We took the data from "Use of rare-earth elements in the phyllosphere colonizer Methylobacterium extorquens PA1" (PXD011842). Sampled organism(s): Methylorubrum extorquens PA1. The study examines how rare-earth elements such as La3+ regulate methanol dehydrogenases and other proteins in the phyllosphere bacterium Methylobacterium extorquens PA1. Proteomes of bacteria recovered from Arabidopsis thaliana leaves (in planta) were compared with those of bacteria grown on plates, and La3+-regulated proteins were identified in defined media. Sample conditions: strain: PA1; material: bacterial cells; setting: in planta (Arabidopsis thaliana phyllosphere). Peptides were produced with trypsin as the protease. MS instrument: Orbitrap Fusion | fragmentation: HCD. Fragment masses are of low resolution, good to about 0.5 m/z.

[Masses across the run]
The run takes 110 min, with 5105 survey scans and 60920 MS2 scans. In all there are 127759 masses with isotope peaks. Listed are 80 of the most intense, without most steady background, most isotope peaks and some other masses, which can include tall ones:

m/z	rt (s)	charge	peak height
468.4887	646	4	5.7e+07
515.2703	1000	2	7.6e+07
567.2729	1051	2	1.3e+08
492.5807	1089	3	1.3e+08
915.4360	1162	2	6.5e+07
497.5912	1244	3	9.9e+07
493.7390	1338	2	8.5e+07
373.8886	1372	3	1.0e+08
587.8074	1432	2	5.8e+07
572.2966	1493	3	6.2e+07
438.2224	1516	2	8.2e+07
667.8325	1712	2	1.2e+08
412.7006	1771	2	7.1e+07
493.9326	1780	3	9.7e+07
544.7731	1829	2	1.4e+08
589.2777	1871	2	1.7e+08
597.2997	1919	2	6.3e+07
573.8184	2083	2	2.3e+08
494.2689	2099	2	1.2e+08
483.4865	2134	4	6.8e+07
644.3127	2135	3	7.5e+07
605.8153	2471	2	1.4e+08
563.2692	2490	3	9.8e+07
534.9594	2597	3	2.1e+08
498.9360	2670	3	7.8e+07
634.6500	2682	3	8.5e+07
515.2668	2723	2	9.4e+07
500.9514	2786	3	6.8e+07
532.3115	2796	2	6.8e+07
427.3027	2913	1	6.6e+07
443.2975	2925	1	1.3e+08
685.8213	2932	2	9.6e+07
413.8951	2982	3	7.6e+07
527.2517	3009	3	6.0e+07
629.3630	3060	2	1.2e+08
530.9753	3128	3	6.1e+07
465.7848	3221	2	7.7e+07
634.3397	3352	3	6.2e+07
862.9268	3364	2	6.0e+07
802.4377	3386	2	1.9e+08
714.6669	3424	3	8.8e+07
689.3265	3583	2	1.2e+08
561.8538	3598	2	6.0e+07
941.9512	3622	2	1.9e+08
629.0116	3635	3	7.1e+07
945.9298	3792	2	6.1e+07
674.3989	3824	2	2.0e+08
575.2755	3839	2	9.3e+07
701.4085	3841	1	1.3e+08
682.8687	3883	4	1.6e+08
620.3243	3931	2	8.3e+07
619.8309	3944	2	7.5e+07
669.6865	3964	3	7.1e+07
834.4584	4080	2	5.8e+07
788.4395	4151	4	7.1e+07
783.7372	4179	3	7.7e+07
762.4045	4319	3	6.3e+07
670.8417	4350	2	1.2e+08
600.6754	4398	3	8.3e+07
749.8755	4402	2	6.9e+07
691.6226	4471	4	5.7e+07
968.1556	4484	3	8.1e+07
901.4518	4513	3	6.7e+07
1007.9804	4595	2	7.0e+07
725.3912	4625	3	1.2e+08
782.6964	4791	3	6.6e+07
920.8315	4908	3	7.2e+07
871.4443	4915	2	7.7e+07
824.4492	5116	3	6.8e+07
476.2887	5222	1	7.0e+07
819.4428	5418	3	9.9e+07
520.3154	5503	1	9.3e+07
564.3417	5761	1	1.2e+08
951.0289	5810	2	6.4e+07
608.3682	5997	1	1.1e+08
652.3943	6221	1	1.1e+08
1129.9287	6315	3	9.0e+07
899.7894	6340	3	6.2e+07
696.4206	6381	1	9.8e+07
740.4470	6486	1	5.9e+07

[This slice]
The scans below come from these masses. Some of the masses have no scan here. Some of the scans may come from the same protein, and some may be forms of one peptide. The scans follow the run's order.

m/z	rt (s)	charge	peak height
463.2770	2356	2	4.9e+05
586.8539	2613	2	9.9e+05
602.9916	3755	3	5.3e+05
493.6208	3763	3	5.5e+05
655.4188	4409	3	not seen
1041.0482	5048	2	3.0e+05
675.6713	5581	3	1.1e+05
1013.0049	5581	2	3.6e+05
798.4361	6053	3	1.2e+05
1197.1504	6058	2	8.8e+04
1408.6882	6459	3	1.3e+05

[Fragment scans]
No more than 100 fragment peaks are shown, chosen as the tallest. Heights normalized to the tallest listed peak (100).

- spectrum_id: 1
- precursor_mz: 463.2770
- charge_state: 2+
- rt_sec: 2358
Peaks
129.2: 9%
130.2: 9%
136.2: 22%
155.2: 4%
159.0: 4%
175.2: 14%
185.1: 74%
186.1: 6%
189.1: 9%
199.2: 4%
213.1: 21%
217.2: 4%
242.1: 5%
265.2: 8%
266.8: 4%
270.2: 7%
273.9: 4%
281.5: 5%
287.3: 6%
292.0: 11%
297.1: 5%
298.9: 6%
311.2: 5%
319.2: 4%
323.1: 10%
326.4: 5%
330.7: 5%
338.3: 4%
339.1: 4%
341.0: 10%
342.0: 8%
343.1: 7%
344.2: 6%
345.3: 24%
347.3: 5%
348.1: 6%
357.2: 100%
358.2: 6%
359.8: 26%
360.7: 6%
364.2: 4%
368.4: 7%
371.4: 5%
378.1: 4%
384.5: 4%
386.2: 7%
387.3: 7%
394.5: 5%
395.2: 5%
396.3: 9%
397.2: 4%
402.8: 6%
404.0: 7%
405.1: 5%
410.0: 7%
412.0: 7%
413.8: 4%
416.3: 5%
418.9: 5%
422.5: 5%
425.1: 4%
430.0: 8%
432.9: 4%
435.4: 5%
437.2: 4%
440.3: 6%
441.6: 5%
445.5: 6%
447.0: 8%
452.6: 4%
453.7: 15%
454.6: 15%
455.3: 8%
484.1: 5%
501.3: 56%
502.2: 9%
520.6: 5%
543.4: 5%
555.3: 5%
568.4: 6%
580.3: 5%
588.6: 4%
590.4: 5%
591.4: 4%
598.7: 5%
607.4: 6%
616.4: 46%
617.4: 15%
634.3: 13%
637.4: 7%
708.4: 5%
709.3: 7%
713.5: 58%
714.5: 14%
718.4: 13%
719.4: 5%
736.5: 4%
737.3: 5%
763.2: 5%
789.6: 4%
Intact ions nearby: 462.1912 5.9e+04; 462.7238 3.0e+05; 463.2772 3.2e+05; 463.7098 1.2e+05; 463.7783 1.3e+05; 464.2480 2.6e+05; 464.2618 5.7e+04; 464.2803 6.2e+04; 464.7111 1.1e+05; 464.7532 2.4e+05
Fragment matches: [(175.2, "y1"), (185.1, "a2"), (213.1, "b2"), (345.3, "y3"), (357.2, "y7++"), (454.6, "precursor-H2O++"), (501.3, "y5"), (502.2, "y5 iso1"), (616.4, "y6"), (617.4, "y6 iso1"), (713.5, "y7"), (714.5, "y7 iso1")]
Match: VLPDGVAVR
ID confidence: highly likely
Alternative assignments: -

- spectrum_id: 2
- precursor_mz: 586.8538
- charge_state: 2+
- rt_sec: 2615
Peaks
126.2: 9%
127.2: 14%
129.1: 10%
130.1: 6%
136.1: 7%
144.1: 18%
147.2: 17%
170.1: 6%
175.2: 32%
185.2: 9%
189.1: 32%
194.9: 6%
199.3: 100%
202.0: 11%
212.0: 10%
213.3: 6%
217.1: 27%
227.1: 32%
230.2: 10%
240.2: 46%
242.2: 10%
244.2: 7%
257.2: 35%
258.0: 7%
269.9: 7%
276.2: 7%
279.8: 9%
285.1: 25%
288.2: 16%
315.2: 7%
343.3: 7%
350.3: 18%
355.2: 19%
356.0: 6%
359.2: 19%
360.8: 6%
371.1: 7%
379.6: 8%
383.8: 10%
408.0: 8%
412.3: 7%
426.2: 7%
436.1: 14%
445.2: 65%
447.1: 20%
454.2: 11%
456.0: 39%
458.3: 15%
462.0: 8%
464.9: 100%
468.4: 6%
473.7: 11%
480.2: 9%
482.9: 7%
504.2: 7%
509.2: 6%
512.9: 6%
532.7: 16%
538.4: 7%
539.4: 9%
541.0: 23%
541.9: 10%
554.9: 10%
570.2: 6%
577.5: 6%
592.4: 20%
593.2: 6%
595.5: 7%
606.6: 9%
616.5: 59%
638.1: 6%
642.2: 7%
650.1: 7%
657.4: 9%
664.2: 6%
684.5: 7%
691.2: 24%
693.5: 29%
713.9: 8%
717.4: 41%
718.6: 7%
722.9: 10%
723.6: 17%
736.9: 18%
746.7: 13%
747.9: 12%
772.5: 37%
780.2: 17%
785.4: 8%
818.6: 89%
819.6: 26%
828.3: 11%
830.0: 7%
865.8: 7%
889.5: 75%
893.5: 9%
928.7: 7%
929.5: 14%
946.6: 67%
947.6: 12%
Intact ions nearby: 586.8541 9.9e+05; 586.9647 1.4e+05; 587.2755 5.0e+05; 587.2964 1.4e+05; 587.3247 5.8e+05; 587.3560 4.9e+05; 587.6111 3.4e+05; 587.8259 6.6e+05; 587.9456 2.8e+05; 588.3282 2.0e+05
Fragment matches: [(175.2, "y1"), (199.3, "a2"), (227.1, "b2"), (288.2, "y2"), (355.2, "b3"), (359.2, "y3"), (458.3, "y4"), (539.4, "b5-H2O"), (616.5, "y6"), (717.4, "y7"), (818.6, "y8"), (819.6, "y8 iso1"), (929.5, "y9-NH3"), (946.6, "y9"), (947.6, "y9 iso1")]
Match: LIQTTGTVALR
ID confidence: almost certain
Alternative assignments: -

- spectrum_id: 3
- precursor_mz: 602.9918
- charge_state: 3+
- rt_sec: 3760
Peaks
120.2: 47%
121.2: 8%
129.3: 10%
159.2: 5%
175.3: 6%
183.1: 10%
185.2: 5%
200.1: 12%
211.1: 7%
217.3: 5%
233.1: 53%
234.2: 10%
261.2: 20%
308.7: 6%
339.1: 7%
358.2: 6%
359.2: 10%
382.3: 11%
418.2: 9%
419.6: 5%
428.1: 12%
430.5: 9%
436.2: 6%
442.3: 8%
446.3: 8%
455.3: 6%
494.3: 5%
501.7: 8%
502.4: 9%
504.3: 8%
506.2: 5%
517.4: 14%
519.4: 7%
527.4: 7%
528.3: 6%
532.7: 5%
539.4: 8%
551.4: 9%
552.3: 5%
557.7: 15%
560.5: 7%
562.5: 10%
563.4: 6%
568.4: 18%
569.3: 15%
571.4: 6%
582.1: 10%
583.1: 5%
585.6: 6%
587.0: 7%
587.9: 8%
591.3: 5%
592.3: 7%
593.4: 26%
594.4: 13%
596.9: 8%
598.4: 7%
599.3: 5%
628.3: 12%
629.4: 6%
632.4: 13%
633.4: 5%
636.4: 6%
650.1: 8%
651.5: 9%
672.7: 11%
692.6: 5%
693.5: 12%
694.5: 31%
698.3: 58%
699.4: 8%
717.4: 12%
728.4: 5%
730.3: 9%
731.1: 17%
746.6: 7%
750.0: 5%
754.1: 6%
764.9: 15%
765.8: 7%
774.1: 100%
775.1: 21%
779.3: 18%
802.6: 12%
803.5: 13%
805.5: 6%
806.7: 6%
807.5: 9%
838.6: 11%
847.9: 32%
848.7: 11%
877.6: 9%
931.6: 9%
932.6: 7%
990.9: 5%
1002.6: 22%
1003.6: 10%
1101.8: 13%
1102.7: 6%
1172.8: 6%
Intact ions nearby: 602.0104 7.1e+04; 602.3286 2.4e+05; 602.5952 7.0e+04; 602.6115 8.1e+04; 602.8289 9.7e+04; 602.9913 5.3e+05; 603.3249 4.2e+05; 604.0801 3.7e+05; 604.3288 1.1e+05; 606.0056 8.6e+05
Fragment matches: [(120.2, "imm. F"), (175.3, "y1"), (233.1, "a2"), (261.2, "b2"), (501.7, "y9++"), (506.2, "b5"), (551.4, "y10++"), (587.0, "y11++"), (632.4, "y5"), (633.4, "y5 iso1"), (651.5, "y12++"), (774.1, "y15++"), (802.6, "y7"), (805.5, "b8"), (838.6, "y16-H2O++"), (847.9, "y16++"), (931.6, "y8"), (1002.6, "y9"), (1003.6, "y9 iso1"), (1101.8, "y10"), (1102.7, "y10 iso1"), (1172.8, "y11")]
Match: LFSGTEAVAEGLTKVER
ID confidence: almost certain
Alternative assignments: -

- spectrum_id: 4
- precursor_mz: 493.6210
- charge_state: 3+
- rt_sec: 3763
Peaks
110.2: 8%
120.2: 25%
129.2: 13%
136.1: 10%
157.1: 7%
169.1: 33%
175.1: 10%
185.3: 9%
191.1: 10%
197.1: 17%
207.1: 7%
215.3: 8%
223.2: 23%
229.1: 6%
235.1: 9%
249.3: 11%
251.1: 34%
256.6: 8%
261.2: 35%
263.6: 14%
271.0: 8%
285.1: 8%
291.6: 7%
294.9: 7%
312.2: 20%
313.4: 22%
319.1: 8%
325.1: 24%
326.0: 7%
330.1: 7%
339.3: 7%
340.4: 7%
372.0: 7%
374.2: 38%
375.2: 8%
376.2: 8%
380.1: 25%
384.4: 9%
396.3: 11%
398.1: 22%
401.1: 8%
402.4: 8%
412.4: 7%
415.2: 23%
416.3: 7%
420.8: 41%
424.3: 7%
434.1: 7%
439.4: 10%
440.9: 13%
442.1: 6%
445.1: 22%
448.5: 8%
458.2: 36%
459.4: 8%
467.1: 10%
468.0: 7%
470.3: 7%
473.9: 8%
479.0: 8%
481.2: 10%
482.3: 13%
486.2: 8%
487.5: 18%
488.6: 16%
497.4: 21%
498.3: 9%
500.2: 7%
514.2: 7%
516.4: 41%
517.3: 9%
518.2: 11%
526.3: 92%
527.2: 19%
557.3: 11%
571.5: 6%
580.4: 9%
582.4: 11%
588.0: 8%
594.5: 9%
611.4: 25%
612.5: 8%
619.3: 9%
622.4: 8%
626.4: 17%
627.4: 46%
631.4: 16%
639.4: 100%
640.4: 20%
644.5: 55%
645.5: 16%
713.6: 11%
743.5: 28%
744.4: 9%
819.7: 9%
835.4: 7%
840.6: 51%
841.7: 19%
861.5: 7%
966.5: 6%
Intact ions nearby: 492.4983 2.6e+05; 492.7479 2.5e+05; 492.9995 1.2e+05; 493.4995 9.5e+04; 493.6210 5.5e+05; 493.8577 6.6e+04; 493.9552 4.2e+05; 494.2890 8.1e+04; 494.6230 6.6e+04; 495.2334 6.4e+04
Fragment matches: [(120.2, "imm. F"), (129.2, "y1-H2O"), (223.2, "a2 or y5++"), (251.1, "b2"), (261.2, "y3"), (374.2, "y4"), (375.2, "y4 iso1"), (398.1, "b3"), (420.8, "y9++"), (482.3, "b8++"), (516.4, "y6"), (517.3, "y6 iso1"), (518.2, "b9++"), (526.3, "b4"), (527.2, "b4 iso1"), (622.4, "b5-NH3"), (639.4, "b5"), (640.4, "b5 iso1"), (644.5, "y7"), (645.5, "y7 iso1"), (743.5, "y8"), (744.4, "y8 iso1"), (835.4, "b7"), (840.6, "y9"), (841.7, "y9 iso1")]
Match: HLFQIPVQAAIGGK
ID confidence: almost certain
Alternative assignments: -

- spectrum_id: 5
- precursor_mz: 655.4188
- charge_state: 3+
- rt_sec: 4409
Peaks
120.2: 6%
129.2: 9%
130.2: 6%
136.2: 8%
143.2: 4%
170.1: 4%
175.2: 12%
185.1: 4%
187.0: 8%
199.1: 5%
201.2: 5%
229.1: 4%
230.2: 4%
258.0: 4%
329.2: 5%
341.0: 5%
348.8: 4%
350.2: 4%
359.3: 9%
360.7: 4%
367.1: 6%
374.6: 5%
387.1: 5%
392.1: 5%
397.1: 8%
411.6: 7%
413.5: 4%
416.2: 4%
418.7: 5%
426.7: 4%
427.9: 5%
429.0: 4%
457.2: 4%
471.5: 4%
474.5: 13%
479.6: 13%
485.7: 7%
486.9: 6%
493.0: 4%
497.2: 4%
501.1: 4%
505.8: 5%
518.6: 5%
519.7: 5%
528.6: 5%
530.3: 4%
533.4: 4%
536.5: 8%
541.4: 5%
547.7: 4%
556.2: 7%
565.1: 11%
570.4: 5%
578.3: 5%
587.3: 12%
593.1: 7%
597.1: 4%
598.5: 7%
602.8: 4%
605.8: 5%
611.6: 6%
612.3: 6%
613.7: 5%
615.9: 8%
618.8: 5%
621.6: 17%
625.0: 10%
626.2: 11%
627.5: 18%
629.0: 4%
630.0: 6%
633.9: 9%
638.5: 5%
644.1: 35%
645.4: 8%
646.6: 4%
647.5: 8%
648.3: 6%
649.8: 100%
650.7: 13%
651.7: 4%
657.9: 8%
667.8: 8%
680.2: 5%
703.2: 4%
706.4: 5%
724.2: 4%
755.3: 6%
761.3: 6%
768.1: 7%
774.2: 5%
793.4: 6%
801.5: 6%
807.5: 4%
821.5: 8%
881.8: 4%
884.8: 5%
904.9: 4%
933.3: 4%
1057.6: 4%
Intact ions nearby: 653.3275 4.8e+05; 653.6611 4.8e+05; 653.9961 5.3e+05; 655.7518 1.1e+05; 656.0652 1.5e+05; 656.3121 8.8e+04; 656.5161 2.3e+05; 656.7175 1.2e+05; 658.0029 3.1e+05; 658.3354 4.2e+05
Fragment matches: no ion series assigned
Match: no reliable match

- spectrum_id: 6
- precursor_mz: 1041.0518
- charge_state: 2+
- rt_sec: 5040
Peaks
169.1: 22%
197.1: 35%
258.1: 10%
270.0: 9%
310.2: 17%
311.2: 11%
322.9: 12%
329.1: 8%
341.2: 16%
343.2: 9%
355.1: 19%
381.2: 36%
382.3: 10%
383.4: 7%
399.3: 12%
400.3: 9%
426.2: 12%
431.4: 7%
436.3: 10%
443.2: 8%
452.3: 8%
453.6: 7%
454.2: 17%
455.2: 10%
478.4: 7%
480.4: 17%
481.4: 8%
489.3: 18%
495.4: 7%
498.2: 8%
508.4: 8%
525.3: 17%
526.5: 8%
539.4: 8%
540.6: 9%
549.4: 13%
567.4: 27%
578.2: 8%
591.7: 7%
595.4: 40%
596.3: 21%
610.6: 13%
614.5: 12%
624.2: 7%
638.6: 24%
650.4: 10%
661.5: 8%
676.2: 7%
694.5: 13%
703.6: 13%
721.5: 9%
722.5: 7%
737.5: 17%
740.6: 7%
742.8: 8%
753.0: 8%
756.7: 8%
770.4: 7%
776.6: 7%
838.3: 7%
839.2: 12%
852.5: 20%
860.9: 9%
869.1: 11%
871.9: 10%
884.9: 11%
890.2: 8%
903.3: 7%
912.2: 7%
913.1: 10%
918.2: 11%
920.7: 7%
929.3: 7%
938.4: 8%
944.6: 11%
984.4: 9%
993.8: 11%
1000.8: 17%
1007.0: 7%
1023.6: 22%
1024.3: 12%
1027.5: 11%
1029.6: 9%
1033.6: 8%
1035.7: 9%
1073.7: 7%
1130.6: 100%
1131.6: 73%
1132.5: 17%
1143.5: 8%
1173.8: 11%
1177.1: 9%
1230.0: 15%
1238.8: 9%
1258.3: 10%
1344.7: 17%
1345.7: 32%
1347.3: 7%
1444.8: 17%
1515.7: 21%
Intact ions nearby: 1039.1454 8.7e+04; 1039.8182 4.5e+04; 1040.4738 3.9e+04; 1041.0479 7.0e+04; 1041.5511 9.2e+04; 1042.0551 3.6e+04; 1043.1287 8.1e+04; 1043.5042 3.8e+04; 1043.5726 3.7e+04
Fragment matches: [(258.1, "b3"), (355.1, "b4"), (426.2, "a5"), (436.3, "b5-H2O"), (454.2, "b5"), (489.3, "y5"), (539.4, "a6"), (549.4, "b6-H2O"), (567.4, "b6"), (661.5, "y7"), (737.5, "b8"), (852.5, "b9"), (1033.6, "y11"), (1130.6, "y12"), (1131.6, "y12 iso1"), (1344.7, "y14")]
Match: SGIPVLAVDVPSGIDGDSGAVR
ID confidence: almost certain
Alternative assignments: -

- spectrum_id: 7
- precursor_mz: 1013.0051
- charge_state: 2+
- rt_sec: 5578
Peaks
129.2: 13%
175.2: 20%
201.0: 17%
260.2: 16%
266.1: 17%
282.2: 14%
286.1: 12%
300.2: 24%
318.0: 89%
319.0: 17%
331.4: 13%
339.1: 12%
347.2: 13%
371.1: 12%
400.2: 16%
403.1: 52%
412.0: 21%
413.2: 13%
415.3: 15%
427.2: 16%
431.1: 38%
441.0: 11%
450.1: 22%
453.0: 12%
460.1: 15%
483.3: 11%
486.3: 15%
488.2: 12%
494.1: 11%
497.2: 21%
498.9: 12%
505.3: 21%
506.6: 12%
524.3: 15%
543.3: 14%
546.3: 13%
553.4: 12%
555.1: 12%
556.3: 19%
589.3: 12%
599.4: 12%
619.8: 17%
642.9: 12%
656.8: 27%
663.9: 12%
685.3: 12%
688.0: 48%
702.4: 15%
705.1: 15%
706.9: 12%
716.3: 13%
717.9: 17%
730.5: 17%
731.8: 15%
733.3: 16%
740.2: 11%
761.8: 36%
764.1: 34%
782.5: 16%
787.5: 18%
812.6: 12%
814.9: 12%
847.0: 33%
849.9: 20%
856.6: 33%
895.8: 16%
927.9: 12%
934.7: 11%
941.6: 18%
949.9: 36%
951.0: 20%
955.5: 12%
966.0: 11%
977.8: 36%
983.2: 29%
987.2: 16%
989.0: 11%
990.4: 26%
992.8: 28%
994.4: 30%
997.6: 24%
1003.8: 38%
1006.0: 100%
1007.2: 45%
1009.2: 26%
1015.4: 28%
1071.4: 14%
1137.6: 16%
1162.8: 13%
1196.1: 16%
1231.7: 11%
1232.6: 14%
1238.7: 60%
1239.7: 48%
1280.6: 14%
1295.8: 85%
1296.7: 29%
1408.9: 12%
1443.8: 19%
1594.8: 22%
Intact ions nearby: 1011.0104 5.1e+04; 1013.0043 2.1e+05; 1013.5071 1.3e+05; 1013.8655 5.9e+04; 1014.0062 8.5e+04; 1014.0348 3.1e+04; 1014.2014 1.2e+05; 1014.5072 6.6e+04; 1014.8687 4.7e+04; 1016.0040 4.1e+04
Fragment matches: [(129.2, "y1-H2O"), (175.2, "a2"), (260.2, "y2"), (300.2, "b3-H2O"), (318.0, "b3"), (347.2, "y3"), (431.1, "b4"), (488.2, "b5"), (505.3, "y5"), (589.3, "a6"), (599.4, "b6-H2O"), (619.8, "y12++"), (702.4, "a7"), (705.1, "y14++"), (730.5, "b7"), (782.5, "y7-NH3"), (787.5, "b8"), (856.6, "y8"), (941.6, "b10"), (955.5, "y9"), (1003.8, "precursor-H2O++"), (1238.7, "y12"), (1239.7, "y12 iso1"), (1295.8, "y13"), (1296.7, "y13 iso1"), (1408.9, "y14"), (1594.8, "y16")]
Match: MADIGELGPGEVGFFTGSIK
ID confidence: almost certain
Alternative assignments: -

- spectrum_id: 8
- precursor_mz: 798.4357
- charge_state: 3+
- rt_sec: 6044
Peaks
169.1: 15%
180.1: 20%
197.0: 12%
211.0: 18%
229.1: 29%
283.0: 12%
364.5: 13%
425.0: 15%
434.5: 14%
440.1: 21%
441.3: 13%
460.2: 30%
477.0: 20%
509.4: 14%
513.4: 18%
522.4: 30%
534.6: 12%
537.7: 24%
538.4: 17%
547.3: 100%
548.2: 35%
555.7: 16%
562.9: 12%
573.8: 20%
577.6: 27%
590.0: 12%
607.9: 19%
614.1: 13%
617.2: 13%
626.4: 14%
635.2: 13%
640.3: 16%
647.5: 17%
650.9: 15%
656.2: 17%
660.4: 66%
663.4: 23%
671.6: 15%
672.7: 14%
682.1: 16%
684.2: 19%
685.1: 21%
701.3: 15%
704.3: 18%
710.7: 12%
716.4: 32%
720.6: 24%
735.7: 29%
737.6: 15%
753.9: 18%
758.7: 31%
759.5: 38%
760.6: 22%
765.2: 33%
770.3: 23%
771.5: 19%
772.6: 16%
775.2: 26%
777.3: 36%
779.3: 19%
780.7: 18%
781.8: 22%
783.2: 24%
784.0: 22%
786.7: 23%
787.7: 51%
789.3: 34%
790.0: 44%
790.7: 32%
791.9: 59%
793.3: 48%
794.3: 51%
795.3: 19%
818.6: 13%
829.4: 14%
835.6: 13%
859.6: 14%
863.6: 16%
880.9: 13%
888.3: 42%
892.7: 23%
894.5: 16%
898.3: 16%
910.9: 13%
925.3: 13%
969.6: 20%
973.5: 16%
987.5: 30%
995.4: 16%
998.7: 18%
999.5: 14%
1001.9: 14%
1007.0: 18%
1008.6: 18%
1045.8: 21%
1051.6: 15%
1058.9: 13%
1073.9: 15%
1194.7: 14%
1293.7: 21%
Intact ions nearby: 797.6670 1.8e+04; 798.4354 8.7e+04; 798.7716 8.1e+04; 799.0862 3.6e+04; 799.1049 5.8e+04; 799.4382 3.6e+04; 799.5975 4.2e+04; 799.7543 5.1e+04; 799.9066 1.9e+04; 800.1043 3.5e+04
Fragment matches: [(229.1, "b2"), (460.2, "y4"), (547.3, "y5"), (548.2, "y5 iso1"), (647.5, "b13++"), (660.4, "y6"), (753.9, "b15++ or y14-H2O++"), (759.5, "y7"), (760.6, "y7 iso1"), (987.5, "y9"), (1194.7, "b12"), (1293.7, "b13")]
Match: LDPNATSVAEPVVIVEVLSPSTR
ID confidence: almost certain
Alternative assignments: -

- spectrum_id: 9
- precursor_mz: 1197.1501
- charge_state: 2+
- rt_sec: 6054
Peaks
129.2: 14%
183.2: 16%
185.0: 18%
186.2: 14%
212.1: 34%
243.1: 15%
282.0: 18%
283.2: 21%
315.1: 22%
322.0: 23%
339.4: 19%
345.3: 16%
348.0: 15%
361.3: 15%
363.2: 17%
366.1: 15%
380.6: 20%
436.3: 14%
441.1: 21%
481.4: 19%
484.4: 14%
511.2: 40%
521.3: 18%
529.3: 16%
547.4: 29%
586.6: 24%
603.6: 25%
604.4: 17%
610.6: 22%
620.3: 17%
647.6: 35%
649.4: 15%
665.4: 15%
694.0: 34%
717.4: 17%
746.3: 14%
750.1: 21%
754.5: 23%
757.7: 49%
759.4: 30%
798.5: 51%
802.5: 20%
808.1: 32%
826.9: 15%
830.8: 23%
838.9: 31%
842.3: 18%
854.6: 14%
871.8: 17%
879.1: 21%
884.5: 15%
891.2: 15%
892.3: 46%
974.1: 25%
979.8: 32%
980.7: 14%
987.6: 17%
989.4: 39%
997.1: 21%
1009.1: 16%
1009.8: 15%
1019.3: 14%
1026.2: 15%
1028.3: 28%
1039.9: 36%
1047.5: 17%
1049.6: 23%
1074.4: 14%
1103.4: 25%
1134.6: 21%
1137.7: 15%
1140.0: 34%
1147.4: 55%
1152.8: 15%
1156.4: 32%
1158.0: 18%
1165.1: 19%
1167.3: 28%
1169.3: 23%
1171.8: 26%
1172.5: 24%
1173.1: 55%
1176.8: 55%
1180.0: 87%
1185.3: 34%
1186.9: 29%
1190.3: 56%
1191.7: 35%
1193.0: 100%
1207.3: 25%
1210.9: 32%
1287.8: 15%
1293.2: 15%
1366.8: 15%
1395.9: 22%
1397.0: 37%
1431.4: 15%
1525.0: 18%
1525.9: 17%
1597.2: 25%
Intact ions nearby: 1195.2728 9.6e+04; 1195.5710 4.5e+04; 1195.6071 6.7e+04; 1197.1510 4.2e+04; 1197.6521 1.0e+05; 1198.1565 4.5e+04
The same neutral mass as scan 8, in a different charge state and at about the same time. Shared peaks include that scan's y5, y7 and y9.
Fragment matches: [(363.2, "y3"), (511.2, "b5"), (547.4, "y5"), (759.4, "y7"), (798.5, "b8 or y15++"), (987.6, "y9"), (1395.9, "y13"), (1525.0, "y14"), (1525.9, "y14 iso1")]
Match: LDPNATSVAEPVVIVEVLSPSTR
ID confidence: highly likely
Alternative assignments: -

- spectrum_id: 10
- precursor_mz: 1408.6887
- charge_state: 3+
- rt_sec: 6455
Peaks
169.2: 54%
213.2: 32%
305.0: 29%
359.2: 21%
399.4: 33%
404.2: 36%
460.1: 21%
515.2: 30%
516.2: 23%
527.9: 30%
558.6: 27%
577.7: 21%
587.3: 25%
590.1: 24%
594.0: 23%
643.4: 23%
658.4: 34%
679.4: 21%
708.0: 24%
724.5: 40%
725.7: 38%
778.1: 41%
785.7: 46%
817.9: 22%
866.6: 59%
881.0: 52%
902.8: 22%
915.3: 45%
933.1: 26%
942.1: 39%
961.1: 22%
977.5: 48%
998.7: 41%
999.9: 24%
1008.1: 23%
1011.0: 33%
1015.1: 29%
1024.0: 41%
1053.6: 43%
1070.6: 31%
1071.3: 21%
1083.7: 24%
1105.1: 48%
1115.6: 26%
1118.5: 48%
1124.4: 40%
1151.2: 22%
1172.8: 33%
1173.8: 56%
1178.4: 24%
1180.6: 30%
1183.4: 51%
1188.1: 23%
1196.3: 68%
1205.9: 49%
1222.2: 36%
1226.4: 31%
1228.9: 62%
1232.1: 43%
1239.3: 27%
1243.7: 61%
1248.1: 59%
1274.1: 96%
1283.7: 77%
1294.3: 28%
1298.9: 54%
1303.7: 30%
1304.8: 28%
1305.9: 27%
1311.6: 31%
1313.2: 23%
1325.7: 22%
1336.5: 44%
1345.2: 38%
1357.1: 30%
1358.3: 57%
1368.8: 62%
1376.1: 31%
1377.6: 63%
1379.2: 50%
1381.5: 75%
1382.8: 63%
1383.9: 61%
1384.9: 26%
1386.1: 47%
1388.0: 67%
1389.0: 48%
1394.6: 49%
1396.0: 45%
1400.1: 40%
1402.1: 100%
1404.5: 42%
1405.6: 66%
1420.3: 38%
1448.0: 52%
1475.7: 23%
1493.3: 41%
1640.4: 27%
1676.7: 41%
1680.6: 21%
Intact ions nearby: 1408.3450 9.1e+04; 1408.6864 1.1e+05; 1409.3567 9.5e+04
Fragment matches: no ion series assigned
Match: unassigned

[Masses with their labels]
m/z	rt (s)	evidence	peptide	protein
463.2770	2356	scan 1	VLPDGVAVR	Putative restriction endonuclease domain-containing protein (A0A1S1NZW8)
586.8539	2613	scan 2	LIQTTGTVALR	lepA
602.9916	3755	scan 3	LFSGTEAVAEGLTKVER	nnrE
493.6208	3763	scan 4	HLFQIPVQAAIGGK	lepA
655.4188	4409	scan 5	not assigned	-
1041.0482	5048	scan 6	SGIPVLAVDVPSGIDGDSGAVR	nnrE
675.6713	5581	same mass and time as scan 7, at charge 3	MADIGELGPGEVGFFTGSIK	lepA
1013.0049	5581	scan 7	MADIGELGPGEVGFFTGSIK	lepA
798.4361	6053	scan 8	LDPNATSVAEPVVIVEVLSPSTR	Putative restriction endonuclease domain-containing protein (A0A1S1NZW8)
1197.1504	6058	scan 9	LDPNATSVAEPVVIVEVLSPSTR	Putative restriction endonuclease domain-containing protein (A0A1S1NZW8)
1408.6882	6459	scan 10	not assigned	-

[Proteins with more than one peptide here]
- Scans 1, 8 and 9: 2 peptides of Putative restriction endonuclease domain-containing protein (BK022_13400, A0A1S1NZW8, Methylorubrum extorquens). These scans cover residues 70-78 and 97-119 of its 188 residues.
- Scans 2, 4 and 7: 3 peptides of Elongation factor 4 (lepA, B7KR78, Methylorubrum extorquens). These scans cover residues 29-39, 249-268 and 527-540 of its 601 residues.
- Scans 3 and 6: 2 peptides of Bifunctional NAD(P)H-hydrate repair enzyme (nnrE, A0AAX3WP31, Methylorubrum extorquens). These scans cover residues 152-173 and 388-404 of its 507 residues.